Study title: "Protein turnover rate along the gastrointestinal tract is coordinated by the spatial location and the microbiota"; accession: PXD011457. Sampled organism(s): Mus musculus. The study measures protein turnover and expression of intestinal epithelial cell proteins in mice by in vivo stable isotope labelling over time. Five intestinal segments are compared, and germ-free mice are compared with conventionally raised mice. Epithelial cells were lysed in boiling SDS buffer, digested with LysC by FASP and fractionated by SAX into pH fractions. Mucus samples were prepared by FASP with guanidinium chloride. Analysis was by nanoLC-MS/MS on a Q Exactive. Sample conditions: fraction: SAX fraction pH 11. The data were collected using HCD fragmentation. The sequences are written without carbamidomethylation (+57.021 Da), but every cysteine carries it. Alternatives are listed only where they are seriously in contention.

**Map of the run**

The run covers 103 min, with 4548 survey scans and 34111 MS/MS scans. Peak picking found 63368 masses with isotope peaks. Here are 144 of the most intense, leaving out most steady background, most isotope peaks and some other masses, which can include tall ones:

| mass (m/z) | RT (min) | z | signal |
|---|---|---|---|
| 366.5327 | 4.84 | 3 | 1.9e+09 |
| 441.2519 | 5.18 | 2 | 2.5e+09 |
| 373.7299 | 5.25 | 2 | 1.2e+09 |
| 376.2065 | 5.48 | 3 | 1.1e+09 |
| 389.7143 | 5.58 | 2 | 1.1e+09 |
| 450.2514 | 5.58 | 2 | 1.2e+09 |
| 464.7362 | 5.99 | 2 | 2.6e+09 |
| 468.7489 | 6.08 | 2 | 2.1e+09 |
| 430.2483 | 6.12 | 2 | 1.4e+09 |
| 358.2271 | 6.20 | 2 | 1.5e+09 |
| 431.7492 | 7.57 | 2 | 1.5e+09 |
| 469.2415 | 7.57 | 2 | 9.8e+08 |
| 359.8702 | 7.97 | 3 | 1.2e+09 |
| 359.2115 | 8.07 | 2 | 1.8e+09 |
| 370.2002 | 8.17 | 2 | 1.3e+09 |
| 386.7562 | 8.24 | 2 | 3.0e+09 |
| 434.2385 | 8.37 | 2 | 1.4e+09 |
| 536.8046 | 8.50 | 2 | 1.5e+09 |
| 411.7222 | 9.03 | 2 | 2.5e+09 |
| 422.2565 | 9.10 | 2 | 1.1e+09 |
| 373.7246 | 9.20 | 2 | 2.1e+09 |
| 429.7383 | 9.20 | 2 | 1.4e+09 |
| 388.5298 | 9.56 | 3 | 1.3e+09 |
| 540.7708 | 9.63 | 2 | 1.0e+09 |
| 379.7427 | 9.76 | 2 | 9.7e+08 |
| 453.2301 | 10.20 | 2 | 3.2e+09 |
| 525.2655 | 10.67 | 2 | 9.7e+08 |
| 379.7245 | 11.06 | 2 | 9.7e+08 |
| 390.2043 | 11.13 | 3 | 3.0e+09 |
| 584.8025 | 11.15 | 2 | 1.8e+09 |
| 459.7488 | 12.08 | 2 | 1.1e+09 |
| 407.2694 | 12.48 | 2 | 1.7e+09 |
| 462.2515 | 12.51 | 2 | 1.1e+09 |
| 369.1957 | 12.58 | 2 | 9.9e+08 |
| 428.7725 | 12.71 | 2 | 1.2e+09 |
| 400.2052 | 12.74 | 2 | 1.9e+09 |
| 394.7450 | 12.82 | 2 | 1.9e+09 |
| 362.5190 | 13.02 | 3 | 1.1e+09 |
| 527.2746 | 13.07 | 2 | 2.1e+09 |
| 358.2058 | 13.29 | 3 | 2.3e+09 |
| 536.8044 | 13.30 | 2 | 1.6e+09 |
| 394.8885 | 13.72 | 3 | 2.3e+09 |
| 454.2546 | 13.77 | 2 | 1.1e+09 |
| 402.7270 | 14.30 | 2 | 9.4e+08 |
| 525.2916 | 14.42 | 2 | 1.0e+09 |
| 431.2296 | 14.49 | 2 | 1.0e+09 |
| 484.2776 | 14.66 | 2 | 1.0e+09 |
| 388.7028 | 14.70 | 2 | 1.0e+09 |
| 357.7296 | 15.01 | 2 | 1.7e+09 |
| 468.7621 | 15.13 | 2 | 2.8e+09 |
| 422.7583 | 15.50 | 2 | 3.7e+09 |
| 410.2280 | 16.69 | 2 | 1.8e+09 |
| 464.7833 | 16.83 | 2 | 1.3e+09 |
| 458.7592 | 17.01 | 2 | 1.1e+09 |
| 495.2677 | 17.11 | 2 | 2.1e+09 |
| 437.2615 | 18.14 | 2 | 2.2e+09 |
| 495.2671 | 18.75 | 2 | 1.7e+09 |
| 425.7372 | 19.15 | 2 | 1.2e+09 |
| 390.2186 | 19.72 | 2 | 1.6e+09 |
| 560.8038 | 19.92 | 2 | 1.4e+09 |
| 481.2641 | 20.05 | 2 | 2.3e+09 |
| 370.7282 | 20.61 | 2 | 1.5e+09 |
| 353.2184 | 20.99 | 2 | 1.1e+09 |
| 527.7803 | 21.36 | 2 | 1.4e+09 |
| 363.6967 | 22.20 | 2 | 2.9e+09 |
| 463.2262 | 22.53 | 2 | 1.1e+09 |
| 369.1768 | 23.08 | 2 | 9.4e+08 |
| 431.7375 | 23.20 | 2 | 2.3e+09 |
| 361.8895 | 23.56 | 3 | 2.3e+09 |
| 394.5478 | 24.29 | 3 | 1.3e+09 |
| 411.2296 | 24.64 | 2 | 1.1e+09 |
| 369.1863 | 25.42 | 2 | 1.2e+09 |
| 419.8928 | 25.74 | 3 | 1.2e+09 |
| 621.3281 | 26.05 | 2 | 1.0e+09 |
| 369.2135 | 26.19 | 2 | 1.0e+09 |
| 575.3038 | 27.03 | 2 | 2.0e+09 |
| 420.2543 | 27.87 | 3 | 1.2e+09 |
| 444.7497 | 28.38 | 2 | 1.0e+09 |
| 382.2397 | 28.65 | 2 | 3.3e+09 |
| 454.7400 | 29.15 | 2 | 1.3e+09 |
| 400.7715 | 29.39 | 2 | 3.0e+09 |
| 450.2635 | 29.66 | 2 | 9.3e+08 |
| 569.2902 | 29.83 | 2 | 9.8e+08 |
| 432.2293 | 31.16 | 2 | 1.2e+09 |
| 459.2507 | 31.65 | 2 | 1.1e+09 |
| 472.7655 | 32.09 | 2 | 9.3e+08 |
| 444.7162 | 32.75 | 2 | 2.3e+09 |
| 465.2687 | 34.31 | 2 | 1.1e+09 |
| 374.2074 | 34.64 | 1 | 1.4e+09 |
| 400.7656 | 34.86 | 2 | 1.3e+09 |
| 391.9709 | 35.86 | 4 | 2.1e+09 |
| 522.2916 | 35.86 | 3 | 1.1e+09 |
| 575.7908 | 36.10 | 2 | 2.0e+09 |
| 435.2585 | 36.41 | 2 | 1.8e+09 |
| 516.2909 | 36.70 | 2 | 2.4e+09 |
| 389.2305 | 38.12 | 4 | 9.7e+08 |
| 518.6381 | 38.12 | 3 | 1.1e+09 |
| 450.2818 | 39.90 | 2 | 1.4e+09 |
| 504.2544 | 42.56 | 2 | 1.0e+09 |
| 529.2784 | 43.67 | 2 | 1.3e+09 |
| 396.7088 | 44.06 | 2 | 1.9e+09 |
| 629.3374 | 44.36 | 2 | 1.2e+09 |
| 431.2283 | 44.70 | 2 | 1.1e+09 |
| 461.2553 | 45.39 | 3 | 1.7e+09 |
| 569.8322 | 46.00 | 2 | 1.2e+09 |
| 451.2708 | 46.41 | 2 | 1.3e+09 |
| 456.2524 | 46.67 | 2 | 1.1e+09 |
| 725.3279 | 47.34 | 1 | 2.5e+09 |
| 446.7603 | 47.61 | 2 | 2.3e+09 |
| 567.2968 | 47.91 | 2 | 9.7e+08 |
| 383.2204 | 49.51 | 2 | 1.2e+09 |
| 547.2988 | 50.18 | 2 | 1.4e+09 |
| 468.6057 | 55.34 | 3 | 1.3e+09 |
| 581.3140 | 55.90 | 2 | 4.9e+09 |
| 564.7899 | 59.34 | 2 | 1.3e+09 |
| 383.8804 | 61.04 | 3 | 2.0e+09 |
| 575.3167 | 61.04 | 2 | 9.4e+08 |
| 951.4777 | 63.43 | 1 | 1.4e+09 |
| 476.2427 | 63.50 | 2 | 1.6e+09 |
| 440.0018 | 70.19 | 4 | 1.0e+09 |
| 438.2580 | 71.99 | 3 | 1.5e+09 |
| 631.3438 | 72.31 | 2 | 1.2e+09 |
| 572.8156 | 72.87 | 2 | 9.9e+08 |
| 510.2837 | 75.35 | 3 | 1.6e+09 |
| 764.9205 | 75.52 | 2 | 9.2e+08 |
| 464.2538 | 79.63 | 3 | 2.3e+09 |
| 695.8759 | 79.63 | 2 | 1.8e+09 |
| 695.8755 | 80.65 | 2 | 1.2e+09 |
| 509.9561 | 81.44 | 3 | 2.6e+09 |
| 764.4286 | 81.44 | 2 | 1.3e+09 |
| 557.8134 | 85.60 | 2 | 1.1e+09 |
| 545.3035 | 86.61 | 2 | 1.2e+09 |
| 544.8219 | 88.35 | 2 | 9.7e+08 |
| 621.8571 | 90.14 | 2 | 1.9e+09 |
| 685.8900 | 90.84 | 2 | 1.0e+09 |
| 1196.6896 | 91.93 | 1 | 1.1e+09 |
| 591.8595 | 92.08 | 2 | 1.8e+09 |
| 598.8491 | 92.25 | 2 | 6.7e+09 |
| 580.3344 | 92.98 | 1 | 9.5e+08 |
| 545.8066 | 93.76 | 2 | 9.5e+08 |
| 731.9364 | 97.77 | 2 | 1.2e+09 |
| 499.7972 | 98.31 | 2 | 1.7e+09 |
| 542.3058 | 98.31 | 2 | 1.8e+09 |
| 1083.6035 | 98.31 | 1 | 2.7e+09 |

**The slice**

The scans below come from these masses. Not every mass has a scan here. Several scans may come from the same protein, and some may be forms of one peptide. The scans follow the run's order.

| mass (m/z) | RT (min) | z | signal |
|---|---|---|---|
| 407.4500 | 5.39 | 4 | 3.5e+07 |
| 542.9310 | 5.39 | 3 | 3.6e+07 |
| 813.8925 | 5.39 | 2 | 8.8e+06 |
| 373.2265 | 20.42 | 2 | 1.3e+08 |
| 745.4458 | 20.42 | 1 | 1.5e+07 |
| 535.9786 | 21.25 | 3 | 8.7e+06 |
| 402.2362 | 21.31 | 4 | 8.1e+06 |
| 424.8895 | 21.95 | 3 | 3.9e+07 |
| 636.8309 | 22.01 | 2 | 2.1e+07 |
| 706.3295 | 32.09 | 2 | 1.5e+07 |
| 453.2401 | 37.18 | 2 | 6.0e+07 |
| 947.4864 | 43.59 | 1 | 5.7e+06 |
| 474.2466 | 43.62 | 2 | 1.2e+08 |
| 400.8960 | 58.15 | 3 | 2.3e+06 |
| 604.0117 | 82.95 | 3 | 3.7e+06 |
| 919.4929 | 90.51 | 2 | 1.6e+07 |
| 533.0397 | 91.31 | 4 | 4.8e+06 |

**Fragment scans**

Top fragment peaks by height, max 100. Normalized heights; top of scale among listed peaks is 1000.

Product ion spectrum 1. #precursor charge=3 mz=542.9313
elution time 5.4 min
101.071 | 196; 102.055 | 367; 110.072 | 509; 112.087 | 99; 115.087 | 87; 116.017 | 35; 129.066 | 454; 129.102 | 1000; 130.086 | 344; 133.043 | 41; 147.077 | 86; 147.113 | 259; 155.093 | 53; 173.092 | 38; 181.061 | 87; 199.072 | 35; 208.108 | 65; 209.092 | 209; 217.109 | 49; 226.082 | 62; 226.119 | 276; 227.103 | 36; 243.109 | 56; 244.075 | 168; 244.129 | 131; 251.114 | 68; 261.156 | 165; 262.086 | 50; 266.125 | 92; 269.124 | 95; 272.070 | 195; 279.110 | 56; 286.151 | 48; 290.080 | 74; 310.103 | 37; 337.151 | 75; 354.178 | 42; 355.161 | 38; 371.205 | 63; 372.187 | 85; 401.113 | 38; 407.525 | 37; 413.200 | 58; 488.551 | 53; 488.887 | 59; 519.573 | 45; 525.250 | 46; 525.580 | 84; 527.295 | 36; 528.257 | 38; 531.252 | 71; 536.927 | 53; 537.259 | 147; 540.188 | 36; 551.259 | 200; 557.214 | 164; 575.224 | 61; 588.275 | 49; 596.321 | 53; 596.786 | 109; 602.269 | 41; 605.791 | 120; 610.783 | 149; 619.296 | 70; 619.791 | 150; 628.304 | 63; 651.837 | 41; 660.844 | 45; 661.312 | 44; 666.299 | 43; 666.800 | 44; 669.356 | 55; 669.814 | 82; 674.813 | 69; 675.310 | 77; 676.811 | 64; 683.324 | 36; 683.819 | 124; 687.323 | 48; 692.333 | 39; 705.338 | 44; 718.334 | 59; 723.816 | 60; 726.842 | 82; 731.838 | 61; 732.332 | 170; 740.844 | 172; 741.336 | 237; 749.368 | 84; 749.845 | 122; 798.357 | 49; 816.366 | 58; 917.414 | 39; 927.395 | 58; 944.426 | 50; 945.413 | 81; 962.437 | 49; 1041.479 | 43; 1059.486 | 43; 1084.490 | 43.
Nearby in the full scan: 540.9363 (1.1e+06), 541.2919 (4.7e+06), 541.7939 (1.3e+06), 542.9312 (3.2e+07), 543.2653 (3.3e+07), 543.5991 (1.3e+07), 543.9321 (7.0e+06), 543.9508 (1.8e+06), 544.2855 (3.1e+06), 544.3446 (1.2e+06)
Fragment ions: y1 +K (147.113), y2 +N (261.156), y10++ (669.356), y11++ +C (749.368), b2 +EC (290.080), b4 +ER (575.224), b6 +LQ (816.366), b7 +E (945.413), b8++ +R (551.259), b9++ +H (619.791), b10++ +Q (683.819), b11++ +N (740.844), y1-H2O (129.102), y1-NH3 (130.086), y2-NH3 (244.129), y3-H2O (371.205), y3-NH3 (372.187), y9-NH3++ (596.321), y10-NH3++ (660.844), b2-H2O (272.070), b3-H2O (401.113), b4-H2O (557.214), b4-H2O++ (279.110), b6-H2O (798.357), b7-H2O (927.395), b8-NH3 (1084.490), b9-H2O++ (610.783), b10-H2O++ (674.813), b10-NH3++ (675.310), b11-H2O++ (731.838), b11-NH3++ (732.332), a1 (102.055), a2 (262.086), a7 (917.414), parent-H2O+++ (536.927), parent-NH3+++ (537.259), int. QN (243.109), int. HQ (266.125), int. ER (286.151), int. ERLQ (527.295), Imm-Q (101.071), Imm-H (110.072), Imm-R-NH3 (112.087), Imm-C(cam) (133.043)
Peptide call: ECERLQERHQNK
ID confidence: 99%
Alternative assignments: nothing close

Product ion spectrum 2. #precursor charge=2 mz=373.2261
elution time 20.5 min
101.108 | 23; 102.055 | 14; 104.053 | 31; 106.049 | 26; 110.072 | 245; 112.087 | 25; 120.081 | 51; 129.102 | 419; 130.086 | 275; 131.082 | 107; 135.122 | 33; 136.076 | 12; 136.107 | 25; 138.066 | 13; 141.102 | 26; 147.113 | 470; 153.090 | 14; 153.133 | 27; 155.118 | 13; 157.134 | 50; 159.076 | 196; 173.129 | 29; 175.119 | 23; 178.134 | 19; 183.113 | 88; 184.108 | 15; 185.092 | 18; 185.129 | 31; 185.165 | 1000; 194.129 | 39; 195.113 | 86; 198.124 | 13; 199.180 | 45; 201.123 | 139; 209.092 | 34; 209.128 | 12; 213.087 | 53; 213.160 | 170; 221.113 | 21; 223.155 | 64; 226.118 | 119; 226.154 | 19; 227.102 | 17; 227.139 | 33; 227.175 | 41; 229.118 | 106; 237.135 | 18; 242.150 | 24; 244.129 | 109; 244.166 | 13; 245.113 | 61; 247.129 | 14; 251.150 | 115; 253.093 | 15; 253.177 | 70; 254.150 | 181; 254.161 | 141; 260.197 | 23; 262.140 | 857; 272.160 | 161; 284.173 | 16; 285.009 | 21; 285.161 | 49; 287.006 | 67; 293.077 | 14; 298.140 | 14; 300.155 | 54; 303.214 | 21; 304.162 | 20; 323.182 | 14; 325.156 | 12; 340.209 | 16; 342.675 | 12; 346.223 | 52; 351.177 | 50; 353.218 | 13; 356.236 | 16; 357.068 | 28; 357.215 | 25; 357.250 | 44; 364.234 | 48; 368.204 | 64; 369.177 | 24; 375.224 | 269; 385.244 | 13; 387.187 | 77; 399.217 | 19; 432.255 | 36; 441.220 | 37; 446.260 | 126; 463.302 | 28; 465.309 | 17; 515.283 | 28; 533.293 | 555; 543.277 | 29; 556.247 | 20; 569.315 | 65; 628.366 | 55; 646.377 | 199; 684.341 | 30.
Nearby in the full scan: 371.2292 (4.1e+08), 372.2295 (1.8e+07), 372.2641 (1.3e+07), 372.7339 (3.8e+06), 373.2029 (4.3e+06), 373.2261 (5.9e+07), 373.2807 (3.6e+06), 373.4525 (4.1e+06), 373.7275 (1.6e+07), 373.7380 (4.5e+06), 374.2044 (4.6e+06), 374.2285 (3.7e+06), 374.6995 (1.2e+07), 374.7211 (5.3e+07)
Fragment ions: y1 +K (147.113), y2 +D (262.140), y3 +I (375.224), y4 +A (446.260), y5 +S (533.293), y6 +L (646.377), b2 +VL (213.160), y1-H2O (129.102), y1-NH3 (130.086), y2-H2O (244.129), y2-NH3 (245.113), y3-H2O (357.215), y5-H2O (515.283), y6-H2O (628.366), b4-H2O (353.218), a2 (185.165), int. SA-CO (131.082), int. AI-CO (157.134), int. SA (159.076), int. LS-CO (173.129), int. LS-H2O (183.113), int. AI (185.129), int. LS (201.123), int. ID (229.118), int. LSA-H2O (254.150), int. LSA (272.160), int. AID (300.155), int. LSAI (385.244), int. SAID (387.187), Imm-K (101.108)
Peptide call: VLSAIDK
ID confidence: 99%
Alternative assignments: nothing close

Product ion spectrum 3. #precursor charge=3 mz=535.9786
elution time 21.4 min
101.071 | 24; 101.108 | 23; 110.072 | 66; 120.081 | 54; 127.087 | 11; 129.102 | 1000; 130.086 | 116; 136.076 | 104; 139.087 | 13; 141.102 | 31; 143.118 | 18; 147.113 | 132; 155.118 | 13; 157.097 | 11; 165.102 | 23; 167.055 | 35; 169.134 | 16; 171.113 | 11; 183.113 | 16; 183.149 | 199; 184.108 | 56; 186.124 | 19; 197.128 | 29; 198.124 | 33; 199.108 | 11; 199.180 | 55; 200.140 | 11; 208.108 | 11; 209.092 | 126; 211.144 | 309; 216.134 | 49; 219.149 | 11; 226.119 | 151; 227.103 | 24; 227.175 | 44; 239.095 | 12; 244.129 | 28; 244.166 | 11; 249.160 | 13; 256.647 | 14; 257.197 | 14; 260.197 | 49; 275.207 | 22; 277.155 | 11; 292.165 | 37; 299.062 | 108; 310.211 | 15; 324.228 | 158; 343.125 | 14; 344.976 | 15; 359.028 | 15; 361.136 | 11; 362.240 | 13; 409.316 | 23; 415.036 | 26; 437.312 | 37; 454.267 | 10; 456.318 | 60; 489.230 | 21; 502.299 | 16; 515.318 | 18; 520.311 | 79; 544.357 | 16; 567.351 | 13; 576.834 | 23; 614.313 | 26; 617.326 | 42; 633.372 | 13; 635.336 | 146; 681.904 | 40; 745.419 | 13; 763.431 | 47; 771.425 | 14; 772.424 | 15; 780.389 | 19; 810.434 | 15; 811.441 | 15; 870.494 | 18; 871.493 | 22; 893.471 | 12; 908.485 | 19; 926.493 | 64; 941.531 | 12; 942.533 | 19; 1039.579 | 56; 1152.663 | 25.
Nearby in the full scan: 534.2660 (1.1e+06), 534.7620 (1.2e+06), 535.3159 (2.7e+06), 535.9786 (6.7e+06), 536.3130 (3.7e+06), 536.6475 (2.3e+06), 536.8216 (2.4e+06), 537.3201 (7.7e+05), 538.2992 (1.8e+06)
Fragment ions: y1 +K (147.113), y2 +K (275.207), y3 +S (362.240), y5 +GT (520.311), y6 +N[Deamidated] (635.336), y7 +K (763.431), y8 +Y (926.493), y9 +I (1039.579), y10 +I (1152.663), y10++ (576.834), y11++ +L (633.372), y12++ +P (681.904), b2 +DK (244.129), b4 +PL (454.267), b5 +I (567.351), y1-H2O (129.102), y1-NH3 (130.086), y2-H2O (257.197), y5-H2O (502.299), y6-H2O (617.326), y7-H2O (745.419), y8-H2O (908.485), b2-H2O (226.119), b2-NH3 (227.103), a2 (216.134), int. PLI (324.228), int. N[Deamidated]GTS (361.136), int. PLII (437.312), Imm-K (101.108), Imm-Y (136.076)
Peptide call: DKPLIIYKN[Deamidated]GTSKK
ID confidence: 99%
Alternative assignments: nothing close

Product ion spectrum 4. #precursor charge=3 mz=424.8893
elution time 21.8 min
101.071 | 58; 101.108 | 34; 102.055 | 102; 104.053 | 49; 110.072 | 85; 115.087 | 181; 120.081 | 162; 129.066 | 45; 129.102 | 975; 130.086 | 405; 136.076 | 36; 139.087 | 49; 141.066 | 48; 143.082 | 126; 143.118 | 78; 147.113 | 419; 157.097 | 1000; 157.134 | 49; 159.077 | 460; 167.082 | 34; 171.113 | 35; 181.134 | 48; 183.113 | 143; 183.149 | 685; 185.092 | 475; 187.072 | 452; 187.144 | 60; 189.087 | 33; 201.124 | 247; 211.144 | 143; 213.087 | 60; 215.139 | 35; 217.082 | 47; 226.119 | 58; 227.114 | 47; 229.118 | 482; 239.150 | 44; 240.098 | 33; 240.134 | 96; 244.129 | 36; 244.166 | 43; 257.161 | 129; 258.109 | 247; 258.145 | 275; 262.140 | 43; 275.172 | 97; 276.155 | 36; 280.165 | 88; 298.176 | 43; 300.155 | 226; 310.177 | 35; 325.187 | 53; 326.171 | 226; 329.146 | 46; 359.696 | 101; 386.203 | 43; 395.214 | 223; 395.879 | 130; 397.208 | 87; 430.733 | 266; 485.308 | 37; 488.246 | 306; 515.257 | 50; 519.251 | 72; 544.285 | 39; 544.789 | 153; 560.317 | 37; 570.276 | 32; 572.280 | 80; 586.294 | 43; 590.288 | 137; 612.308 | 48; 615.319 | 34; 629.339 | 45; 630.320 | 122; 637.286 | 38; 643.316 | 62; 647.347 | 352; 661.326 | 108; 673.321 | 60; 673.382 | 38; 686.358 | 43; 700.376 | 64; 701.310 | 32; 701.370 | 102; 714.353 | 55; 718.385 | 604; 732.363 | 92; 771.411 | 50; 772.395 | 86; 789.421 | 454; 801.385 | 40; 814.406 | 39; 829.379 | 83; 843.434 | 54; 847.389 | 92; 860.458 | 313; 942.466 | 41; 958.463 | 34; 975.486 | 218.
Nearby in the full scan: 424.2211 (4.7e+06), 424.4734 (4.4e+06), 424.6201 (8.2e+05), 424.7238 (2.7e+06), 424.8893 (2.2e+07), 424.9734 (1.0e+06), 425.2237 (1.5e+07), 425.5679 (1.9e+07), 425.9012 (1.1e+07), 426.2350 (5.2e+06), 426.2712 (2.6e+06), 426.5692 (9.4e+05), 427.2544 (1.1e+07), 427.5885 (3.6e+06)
Fragment ions: y1 +K (147.113), y2 +Q (275.172), y4 +RE (560.317), y5 +S (647.347), y6 +A (718.385), y6++ (359.696), y7 +A (789.421), y7++ (395.214), y8 +A (860.458), y8++ (430.733), y9 +D (975.486), y9++ (488.246), y10++ +L (544.789), y11+++ +P (395.879), b2 +SP (185.092), b3 +L (298.176), y1-H2O (129.102), y1-NH3 (130.086), y2-H2O (257.161), y2-NH3 (258.145), y3-H2O (386.203), y5-H2O (629.339), y5-NH3 (630.320), y6-H2O (700.376), y7-H2O (771.411), y7-NH3 (772.395), y8-NH3 (843.434), y9-NH3 (958.463), b2-H2O (167.082), b3-H2O (280.165), a2 (157.097), int. AA-CO (115.087), int. AS-H2O (141.066), int. AA (143.082), int. AS (159.077), int. PL-CO (183.149), int. DA (187.072), int. LD-CO (201.124), int. PL (211.144), int. LD (229.118), int. EQ-H2O (240.098), int. EQ (258.109), int. LDA (300.155), int. PLD (326.171), int. DAAA (329.146), int. PLDA (397.208), Imm-Q (101.071), Imm-K (101.108), Imm-E (102.055)
Peptide call: SPLDAAASREQK
ID confidence: 99%
Alternative assignments: nothing close

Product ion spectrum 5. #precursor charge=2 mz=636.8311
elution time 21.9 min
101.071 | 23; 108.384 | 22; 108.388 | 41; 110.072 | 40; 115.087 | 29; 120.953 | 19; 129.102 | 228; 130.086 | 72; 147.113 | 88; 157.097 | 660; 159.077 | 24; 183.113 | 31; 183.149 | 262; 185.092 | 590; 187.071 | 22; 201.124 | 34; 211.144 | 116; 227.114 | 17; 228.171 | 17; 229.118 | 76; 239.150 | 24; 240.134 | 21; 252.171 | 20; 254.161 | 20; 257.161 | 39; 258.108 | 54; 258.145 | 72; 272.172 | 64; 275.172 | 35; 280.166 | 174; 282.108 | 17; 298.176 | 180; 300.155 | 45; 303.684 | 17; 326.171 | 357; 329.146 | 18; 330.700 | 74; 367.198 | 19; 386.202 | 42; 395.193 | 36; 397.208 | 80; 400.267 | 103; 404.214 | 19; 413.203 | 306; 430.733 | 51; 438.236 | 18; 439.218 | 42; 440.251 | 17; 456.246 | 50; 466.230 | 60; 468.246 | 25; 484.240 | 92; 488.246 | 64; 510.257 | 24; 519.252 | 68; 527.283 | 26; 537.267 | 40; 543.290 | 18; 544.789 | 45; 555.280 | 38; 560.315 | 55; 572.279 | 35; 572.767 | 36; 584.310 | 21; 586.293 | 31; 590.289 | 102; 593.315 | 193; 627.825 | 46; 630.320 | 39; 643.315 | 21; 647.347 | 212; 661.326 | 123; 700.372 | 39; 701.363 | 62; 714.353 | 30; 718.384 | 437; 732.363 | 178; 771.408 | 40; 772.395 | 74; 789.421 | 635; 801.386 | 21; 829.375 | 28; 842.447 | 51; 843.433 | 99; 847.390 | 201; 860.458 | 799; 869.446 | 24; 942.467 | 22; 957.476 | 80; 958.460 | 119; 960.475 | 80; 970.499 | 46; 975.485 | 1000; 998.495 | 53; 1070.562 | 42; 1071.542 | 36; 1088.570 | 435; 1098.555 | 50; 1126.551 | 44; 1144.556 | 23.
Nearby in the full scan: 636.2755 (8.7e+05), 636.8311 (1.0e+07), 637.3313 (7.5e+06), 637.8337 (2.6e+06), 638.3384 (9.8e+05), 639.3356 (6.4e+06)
Same neutral mass as scan 4, in a different charge state and at about the same time. Recurring here: scan 4's y5, y6, y7, y8, y8++, y9, y9++ and y10++.
Fragment ions: y1 +K (147.113), y2 +Q (275.172), y3 +E (404.214), y4 +R (560.315), y5 +S (647.347), y6 +A (718.384), y7 +A (789.421), y8 +A (860.458), y8++ (430.733), y9 +D (975.485), y9++ (488.246), y10 +L (1088.570), y10++ (544.789), y11++ +P (593.315), b2 +SP (185.092), b3 +L (298.176), b4 +D (413.203), b5 +A (484.240), b6 +A (555.280), b9 +ASR (869.446), b10 +E (998.495), b11 +Q (1126.551), y1-H2O (129.102), y1-NH3 (130.086), y2-H2O (257.161), y2-NH3 (258.145), y3-H2O (386.202), y4-NH3 (543.290), y5-NH3 (630.320), y6-H2O (700.372), y6-NH3 (701.363), y7-H2O (771.408), y7-NH3 (772.395), y8-H2O (842.447), y8-NH3 (843.433), y9-H2O (957.476), y9-NH3 (958.460), y10-H2O (1070.562), y10-NH3 (1071.542), y11-H2O++ (584.310), b3-H2O (280.166), b4-H2O (395.193), b5-H2O (466.230), b6-H2O (537.267), a2 (157.097), a5 (456.246), a6 (527.283), a10 (970.499), a11 (1098.555), parent-H2O++ (627.825), int. AS (159.077), int. PL-CO (183.149), int. DA (187.071), int. LD-CO (201.124), int. PL (211.144), int. LD (229.118), int. EQ (258.108), int. LDA (300.155), int. PLD (326.171), int. DAAA (329.146), int. PLDA (397.208), int. PLDAA (468.246), Imm-Q (101.071)
Peptide call: SPLDAAASREQK
ID confidence: 99%
Alternative assignments: nothing close

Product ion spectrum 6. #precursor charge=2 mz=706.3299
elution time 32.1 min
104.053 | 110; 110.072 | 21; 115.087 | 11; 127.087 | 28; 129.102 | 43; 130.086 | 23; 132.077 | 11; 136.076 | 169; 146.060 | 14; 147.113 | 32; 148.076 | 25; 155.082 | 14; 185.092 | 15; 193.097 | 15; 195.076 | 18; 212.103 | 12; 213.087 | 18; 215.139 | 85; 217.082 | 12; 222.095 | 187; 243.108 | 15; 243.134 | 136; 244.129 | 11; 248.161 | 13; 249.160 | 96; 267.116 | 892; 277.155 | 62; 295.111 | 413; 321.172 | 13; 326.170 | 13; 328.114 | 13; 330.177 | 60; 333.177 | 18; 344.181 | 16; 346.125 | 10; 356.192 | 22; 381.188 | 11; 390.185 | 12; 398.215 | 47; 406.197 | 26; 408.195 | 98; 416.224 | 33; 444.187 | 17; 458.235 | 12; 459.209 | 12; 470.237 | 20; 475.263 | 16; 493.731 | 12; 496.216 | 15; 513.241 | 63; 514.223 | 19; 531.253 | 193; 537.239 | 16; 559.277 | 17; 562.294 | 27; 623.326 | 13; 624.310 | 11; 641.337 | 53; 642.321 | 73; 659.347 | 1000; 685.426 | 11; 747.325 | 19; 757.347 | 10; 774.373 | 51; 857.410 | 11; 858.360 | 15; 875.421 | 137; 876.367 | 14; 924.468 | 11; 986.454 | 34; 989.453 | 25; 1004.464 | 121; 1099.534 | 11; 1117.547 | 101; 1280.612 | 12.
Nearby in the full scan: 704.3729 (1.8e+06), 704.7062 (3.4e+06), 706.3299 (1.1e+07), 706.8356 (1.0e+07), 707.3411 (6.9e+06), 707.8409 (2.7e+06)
Fragment ions: y1 +K (147.113), y4 +GRD (475.263), y5 +S (562.294), y6 +P (659.347), y6++ (330.177), y7 +D (774.373), y8 +T (875.421), y9 +E (1004.464), y10 +L (1117.547), y10++ (559.277), y11 +Y (1280.612), b2 +MY (295.111), b3 +L (408.195), b4 +E (537.239), y1-H2O (129.102), y1-NH3 (130.086), y2-H2O (244.129), y4-NH3 (458.235), y6-H2O (641.337), y6-NH3 (642.321), y6-H2O++ (321.172), y7-NH3 (757.347), y8-H2O (857.410), y9-H2O (986.454), y9-H2O++ (493.731), y10-H2O (1099.534), b3-H2O (390.185), a2 (267.116), int. PS (185.092), int. DP (213.087), int. LE-CO (215.139), int. TD (217.082), int. LE (243.134), int. YL-CO (249.160), int. YL (277.155), int. LET-H2O (326.170), int. ETD-H2O (328.114), int. LET (344.181), int. ETD (346.125), int. PSGR (398.215), int. YLE (406.197), int. LETD (459.209), int. PSGRD (513.241), Imm-M (104.053), Imm-Y (136.076)
Peptide call: MYLETDPSGRDK
ID confidence: 99%
Alternative assignments: nothing close

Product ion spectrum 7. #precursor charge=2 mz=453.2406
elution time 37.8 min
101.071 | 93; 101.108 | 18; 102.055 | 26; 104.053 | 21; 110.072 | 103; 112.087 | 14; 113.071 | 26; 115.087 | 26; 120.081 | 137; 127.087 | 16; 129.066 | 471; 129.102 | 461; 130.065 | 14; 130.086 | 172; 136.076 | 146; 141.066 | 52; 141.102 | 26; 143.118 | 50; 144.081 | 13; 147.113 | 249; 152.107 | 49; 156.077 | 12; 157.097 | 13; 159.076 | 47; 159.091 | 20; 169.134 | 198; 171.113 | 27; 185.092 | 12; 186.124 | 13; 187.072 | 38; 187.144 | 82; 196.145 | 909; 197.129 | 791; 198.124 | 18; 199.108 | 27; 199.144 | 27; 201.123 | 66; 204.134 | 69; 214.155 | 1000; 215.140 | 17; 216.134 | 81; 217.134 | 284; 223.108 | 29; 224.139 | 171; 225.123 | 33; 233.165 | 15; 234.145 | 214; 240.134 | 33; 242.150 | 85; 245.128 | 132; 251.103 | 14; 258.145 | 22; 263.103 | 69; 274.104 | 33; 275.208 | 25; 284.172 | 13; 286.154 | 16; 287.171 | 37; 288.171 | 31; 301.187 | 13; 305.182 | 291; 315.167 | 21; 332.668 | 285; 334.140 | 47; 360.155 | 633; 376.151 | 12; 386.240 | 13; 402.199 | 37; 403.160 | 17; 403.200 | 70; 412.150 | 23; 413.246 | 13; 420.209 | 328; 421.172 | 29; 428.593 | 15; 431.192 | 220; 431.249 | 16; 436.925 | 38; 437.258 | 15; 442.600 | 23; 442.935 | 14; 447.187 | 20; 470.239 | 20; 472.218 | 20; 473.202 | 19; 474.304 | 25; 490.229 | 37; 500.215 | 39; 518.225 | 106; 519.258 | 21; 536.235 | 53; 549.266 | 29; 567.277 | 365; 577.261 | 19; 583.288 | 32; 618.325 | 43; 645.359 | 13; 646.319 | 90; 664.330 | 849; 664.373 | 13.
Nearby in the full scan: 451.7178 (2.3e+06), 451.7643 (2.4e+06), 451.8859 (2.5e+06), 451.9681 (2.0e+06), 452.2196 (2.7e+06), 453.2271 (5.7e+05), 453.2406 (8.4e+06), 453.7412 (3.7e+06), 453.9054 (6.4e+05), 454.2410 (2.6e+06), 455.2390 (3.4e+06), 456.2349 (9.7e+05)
Fragment ions: y1 +K (147.113), y2 +S (234.145), y3 +A (305.182), y4 +D (420.209), y5 +F (567.277), y6 +P (664.330), y6++ (332.668), b2 +QI (242.150), y1-H2O (129.102), y1-NH3 (130.086), y2-H2O (216.134), y3-H2O (287.171), y4-H2O (402.199), y5-H2O (549.266), y6-H2O (646.319), b2-H2O (224.139), b2-NH3 (225.123), b5-H2O (583.288), a1 (101.071), a2 (214.155), int. AS-H2O (141.066), int. AS (159.076), int. DA (187.072), int. PF-CO (217.134), int. PF (245.128), int. FD (263.103), int. DAS (274.104), int. FDA (334.140), int. PFD (360.155), int. FDAS (421.172), int. PFDA (431.192), int. PFDAS (518.225), Imm-K (101.108), Imm-F (120.081)
Peptide call: QIPFDASK
ID confidence: 99%
Alternative assignments: nothing close

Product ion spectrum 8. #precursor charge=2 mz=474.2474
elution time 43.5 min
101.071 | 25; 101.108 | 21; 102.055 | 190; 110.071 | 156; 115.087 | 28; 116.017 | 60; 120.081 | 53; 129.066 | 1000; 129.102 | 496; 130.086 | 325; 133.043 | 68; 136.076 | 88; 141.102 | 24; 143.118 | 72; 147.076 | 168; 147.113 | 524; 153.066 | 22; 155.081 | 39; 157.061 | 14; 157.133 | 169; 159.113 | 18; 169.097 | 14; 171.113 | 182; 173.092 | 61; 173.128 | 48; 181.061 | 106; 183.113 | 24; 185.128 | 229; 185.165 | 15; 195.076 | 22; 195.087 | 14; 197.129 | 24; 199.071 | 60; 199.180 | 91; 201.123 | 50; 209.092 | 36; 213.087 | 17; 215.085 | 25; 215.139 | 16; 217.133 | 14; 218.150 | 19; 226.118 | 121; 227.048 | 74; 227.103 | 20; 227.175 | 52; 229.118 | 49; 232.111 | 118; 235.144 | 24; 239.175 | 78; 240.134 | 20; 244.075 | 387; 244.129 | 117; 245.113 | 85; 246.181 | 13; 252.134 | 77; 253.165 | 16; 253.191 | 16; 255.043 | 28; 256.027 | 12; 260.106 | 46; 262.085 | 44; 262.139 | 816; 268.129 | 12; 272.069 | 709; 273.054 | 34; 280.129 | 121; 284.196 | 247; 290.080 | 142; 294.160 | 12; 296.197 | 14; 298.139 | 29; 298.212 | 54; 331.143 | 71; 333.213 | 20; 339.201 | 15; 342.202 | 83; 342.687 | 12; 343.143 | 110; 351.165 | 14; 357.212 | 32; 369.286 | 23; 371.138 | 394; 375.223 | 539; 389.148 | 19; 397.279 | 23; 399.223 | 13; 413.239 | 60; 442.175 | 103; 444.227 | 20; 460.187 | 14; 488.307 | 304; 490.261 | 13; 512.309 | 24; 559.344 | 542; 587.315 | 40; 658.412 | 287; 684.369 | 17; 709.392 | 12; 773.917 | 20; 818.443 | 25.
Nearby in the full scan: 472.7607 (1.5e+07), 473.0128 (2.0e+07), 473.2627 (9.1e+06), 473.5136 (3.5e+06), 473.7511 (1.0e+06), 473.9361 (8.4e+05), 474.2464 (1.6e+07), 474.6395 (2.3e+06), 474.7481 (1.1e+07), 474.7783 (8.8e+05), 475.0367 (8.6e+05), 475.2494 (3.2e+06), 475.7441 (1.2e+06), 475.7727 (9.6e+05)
Fragment ions: y1 +K (147.113), y2 +D (262.139), y3 +L (375.223), y4 +L (488.307), y5 +A (559.344), y6 +V (658.412), y7 +C (818.443), b2 +EC (290.080), b3 +V (389.148), b4 +A (460.187), y1-H2O (129.102), y1-NH3 (130.086), y2-H2O (244.129), y2-NH3 (245.113), y3-H2O (357.212), b2-H2O (272.069), b3-H2O (371.138), b4-H2O (442.175), a1 (102.055), a2 (262.085), int. VA-CO (143.118), int. AL-CO (157.133), int. VA (171.113), int. AL (185.128), int. LL-CO (199.180), int. LD-CO (201.123), int. LL (227.175), int. LD (229.118), int. CV-CO (232.111), int. CV (260.106), int. VAL (284.196), int. ALL (298.212), int. CVA (331.143), int. LLD (342.202), int. VALL (397.279), int. ALLD (413.239), int. CVAL (444.227), Imm-K (101.108), Imm-C(cam) (133.043)
Peptide call: ECVALLDK
ID confidence: 99%
Alternative assignments: nothing close

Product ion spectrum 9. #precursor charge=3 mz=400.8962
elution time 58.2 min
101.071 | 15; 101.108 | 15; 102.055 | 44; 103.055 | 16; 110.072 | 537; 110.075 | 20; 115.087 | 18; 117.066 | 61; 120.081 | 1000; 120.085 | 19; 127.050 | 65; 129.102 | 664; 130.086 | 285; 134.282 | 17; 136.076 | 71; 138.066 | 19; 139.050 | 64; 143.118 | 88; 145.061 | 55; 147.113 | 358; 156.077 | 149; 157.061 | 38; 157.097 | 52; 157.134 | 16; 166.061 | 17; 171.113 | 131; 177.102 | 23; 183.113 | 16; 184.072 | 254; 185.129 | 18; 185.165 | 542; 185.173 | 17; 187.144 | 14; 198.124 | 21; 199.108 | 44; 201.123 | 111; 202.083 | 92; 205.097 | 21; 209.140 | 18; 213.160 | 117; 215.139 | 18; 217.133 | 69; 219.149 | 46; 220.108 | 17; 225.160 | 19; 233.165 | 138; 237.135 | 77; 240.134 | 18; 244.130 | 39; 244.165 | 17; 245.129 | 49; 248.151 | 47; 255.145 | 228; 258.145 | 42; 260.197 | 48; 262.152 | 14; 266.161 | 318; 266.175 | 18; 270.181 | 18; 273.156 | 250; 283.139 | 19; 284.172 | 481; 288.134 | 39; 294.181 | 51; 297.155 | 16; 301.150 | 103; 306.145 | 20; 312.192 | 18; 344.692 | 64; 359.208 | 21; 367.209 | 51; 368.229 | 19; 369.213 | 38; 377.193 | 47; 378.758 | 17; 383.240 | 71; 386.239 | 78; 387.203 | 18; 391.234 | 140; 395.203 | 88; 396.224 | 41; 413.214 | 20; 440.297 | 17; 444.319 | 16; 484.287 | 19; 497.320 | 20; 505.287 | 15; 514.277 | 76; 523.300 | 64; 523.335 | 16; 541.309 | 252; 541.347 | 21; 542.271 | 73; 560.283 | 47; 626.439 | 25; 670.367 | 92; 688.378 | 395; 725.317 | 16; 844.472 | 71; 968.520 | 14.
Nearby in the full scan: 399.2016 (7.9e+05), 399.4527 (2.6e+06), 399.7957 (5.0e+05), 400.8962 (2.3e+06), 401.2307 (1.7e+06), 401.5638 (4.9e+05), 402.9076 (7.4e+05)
Fragment ions: y1 +K (147.113), y2 +H (284.172), y3 +V (383.240), y4 +T (484.287), y5 +G (541.309), y6 +F (688.378), y6++ (344.692), y8 +GV (844.472), b2 +VL (213.160), b3 +G (270.181), y1-H2O (129.102), y1-NH3 (130.086), y2-H2O (266.161), y5-H2O (523.300), y5-H2O++ (262.152), y6-H2O (670.367), b5-H2O (396.224), a2 (185.165), int. GS-CO (117.066), int. GS-H2O (127.050), int. LG-CO (143.118), int. GS (145.061), int. GV (157.097), int. LG (171.113), int. FG-CO (177.102), int. TV-H2O (183.113), int. GSG-H2O (184.072), int. TV (201.123), int. GSG (202.083), int. FG (205.097), int. VH-CO (209.140), int. VH (237.135), int. LGS-H2O (240.134), int. SGV (244.130), int. LGS (258.145), int. FGT-H2O (288.134), int. GSGV (301.150), int. FGT (306.145), int. GTVH (395.203), Imm-K (101.108), Imm-H (110.072), Imm-F (120.081)
Peptide call: VLGSGVFGTVHK
ID confidence: 99%
Alternative assignments: nothing close

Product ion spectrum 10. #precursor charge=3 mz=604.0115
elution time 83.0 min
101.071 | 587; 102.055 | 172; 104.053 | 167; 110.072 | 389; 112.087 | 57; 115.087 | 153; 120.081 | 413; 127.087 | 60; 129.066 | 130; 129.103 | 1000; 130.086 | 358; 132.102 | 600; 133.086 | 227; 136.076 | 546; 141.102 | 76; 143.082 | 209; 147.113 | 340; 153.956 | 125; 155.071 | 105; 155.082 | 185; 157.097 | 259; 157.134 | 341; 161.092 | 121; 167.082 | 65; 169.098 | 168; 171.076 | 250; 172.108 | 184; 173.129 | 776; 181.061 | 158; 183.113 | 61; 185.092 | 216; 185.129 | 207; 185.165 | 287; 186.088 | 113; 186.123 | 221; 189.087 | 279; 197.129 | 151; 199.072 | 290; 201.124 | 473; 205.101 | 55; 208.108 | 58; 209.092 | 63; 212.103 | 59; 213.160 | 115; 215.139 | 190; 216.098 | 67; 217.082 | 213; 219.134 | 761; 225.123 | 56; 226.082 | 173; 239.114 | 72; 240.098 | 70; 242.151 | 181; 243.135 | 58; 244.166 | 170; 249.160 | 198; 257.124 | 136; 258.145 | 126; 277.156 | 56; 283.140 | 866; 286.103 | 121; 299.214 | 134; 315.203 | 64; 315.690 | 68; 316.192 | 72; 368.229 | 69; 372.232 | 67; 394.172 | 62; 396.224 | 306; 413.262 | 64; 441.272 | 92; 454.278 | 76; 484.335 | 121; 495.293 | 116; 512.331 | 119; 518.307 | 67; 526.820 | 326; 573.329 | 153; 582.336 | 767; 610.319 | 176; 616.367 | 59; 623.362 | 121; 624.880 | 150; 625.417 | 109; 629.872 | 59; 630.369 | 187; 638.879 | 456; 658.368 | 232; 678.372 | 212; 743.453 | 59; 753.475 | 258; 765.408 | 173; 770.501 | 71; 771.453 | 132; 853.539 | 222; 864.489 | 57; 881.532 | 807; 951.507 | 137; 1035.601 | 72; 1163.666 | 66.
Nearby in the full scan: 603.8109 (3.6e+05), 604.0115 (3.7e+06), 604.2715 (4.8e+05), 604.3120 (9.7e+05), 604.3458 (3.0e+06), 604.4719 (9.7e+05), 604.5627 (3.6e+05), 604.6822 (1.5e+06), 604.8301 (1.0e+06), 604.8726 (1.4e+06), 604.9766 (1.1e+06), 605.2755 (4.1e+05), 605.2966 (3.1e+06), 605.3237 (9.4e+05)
Fragment ions: y1 +L (132.102), y2 +S (219.134), b3 +RKQ (413.262), b4 +V (512.331), b5 +L (625.417), b6 +Q (753.475), b7 +Q (881.532), b7++ (441.272), b9 +PG (1035.601), b9++ (518.307), b10 +Q (1163.666), b10++ (582.336), b11++ +L (638.879), y2-H2O (201.124), b10-H2O++ (573.329), b11-H2O++ (629.872), b11-NH3++ (630.369), a4 (484.335), a7 (853.539), int. QPG (283.140), int. PGQL (396.224), int. PGQLV (495.293), int. PGQLVD (610.319), Imm-Q (101.071), Imm-R-NH3 (112.087)
Peptide call: RKQVLQQPGQLVDTSL
ID confidence: 99%
Alternative assignments: nothing close

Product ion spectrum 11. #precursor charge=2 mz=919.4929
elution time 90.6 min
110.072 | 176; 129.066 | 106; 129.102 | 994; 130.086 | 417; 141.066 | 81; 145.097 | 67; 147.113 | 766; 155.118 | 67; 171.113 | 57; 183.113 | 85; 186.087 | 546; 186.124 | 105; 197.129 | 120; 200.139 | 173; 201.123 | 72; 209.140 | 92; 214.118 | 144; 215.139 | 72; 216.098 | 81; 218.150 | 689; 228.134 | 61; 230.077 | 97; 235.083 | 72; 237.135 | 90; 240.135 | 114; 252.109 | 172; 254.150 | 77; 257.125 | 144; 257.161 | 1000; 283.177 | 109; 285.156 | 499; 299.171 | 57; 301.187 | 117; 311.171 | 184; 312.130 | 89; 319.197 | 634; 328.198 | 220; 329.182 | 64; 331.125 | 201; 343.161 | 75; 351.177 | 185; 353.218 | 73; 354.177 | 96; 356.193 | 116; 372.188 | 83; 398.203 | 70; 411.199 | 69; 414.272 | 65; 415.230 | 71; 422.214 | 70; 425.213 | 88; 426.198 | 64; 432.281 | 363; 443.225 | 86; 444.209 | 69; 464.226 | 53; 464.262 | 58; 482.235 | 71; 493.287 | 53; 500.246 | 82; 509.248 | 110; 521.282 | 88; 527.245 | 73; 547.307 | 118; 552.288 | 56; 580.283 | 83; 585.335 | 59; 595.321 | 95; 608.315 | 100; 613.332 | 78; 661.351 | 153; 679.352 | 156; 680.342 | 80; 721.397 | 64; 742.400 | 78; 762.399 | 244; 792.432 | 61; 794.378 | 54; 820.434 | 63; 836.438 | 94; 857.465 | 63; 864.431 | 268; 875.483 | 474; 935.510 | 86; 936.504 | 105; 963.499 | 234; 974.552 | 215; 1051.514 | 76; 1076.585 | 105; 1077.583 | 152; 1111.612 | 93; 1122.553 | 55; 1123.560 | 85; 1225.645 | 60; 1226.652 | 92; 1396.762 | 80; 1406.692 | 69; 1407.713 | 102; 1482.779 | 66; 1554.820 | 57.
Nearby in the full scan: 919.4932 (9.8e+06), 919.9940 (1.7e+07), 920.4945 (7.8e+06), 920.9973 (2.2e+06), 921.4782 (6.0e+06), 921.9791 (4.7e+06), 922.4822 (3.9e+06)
Fragment ions: y1 +K (147.113), y2 +A (218.150), y3 +T (319.197), y4 +L (432.281), y5 +D (547.307), y6 +N (661.351), y7 +T (762.399), y8 +L (875.483), y9 +V (974.552), y10 +H (1111.612), y11 +N (1225.645), y14 +SGL (1482.779), b2 +AG (129.066), b3 +G (186.087), b4 +V (285.156), b5 +A (356.193), b6 +S (443.225), b7 +G (500.246), b8 +L (613.332), b10 +NH (864.431), b11 +V (963.499), b12 +L (1076.585), b15 +TND (1406.692), y1-H2O (129.102), y1-NH3 (130.086), y2-H2O (200.139), y2-NH3 (201.123), y3-H2O (301.187), y4-H2O (414.272), y8-H2O (857.465), b6-H2O (425.213), b7-H2O (482.235), b8-H2O (595.321), a4 (257.161), a5 (328.198), a6 (415.230), a8 (585.335), a10 (836.438), a11 (935.510), int. VA (171.113), int. LT-H2O (197.129), int. HV-CO (209.140), int. GGV (214.118), int. LT (215.139), int. TN (216.098), int. LN (228.134), int. ND (230.077), int. HV (237.135), int. NH (252.109), int. LTN-H2O (311.171), int. LTN (329.182), int. TND (331.125), int. NDL (343.161), int. NHV (351.177), int. SGLN (372.188), int. GLNH (422.214), int. LTND (444.209), int. LNHV (464.262), Imm-H (110.072)
Peptide call: AGGVASGLNHVLTNDLTAK
ID confidence: 99%
Alternative assignments: nothing close

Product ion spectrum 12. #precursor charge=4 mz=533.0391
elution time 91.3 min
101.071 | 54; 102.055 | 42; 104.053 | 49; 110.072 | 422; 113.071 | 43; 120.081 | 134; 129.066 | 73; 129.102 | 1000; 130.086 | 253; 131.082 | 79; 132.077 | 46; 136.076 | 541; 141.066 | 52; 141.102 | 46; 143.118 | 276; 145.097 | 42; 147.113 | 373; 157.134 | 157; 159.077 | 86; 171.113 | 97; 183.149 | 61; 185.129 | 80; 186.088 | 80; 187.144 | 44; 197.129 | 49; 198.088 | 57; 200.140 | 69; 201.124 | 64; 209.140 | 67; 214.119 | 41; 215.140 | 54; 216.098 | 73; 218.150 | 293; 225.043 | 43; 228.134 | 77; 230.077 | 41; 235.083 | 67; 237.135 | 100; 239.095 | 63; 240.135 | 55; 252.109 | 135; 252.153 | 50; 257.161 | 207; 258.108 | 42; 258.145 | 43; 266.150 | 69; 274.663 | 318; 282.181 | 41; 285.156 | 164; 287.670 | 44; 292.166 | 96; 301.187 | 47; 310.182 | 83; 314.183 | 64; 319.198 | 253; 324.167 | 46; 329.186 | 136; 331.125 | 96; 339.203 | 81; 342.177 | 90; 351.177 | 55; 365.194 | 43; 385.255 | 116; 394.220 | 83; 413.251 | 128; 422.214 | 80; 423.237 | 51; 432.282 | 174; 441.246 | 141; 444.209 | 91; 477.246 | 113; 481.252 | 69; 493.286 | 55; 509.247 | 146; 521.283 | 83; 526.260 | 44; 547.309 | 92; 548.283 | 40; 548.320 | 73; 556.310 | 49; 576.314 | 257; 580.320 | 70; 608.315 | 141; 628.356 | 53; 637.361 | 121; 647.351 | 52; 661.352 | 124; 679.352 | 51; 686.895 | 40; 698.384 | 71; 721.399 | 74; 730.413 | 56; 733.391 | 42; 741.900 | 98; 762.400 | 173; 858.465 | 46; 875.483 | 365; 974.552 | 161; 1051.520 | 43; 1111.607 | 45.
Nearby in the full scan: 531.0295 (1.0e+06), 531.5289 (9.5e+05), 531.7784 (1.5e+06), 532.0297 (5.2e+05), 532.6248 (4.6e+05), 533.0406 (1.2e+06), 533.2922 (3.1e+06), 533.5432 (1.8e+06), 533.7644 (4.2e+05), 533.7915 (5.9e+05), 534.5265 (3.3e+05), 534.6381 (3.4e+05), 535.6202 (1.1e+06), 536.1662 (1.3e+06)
Relative to scan 11, this peptide measures about 291.16 Da heavier. The peaks in common include that scan's y3, y4, y5, y6, y7, y8, y9 and y10. Shifted by that mass: scan 11's b3 to 477.246 (b5 here), b4 to 576.314 (b6 here), b5 to 647.351 (b7 here).
Fragment ions: y1 +K (147.113), y2 +A (218.150), y3 +T (319.198), y4 +L (432.282), y5 +D (547.309), y6 +N (661.352), y7 +T (762.400), y8 +L (875.483), y9 +V (974.552), y10 +H (1111.607), y10++ (556.310), y13++ +GLN (698.384), y14++ +S (741.900), b2 +YK (292.166), b5 +AGG (477.246), b6 +V (576.314), b7 +A (647.351), y1-H2O (129.102), y1-NH3 (130.086), y2-H2O (200.140), y2-NH3 (201.124), y3-H2O (301.187), y8-NH3 (858.465), y14-NH3++ (733.391), a6 (548.320), int. AGG (186.088), int. ASG-H2O (198.088), int. GGV (214.119), int. ASG (216.098), int. GVA (228.134), int. VAS-H2O (240.135), int. KAG (257.161), int. VAS (258.145), int. GLN (285.156), int. KAGG (314.183), int. TND (331.125), int. NHV (351.177), int. LNH (365.194), int. GLNH (422.214), int. LTND (444.209), Imm-H (110.072), Imm-Y (136.076)
Peptide call: YKAGGVASGLNHVLTNDLTAK
ID confidence: 99%
Alternative assignments: nothing close

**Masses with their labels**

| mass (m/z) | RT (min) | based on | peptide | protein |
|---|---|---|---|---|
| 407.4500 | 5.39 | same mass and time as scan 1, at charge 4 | ECERLQERHQNK | Anks4b |
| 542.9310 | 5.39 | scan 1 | ECERLQERHQNK | Anks4b |
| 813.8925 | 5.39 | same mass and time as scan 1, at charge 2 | ECERLQERHQNK | Anks4b |
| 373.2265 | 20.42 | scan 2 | VLSAIDK | Anks4b |
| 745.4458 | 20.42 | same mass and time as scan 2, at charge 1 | VLSAIDK | Anks4b |
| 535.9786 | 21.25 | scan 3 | DKPLIIYKN[Deamidated]GTSKK | Scin |
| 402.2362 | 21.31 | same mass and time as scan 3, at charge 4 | DKPLIIYKN[Deamidated]GTSKK | Scin |
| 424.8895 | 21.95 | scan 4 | SPLDAAASREQK | Anks4b |
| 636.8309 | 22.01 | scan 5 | SPLDAAASREQK | Anks4b |
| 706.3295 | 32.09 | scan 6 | MYLETDPSGRDK | Scin |
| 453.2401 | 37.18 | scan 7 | QIPFDASK | Scin |
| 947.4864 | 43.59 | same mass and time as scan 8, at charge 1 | ECVALLDK | Anks4b |
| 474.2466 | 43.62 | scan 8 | ECVALLDK | Anks4b |
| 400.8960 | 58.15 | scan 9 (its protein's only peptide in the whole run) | VLGSGVFGTVHK | Erbb3 (rests on one peptide) |
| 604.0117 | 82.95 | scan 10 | RKQVLQQPGQLVDTSL | Anks4b |
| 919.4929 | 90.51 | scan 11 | AGGVASGLNHVLTNDLTAK | Scin |
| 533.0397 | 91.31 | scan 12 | YKAGGVASGLNHVLTNDLTAK | Scin |

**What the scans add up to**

- Scans 1, 2, 4, 5, 8 and 10: 5 peptides of Ankyrin repeat and SAM domain-containing protein 4B (Anks4b, Q8K3X6). These scans cover residues 100-119, 149-160 and 401-423 of its 423 residues.
- Scans 3, 6, 7, 11 and 12: 5 peptides of Scinderin (Scin, Q60604). These scans cover residues 117-137, 370-377, 488-501 and 676-687 of its 715 residues.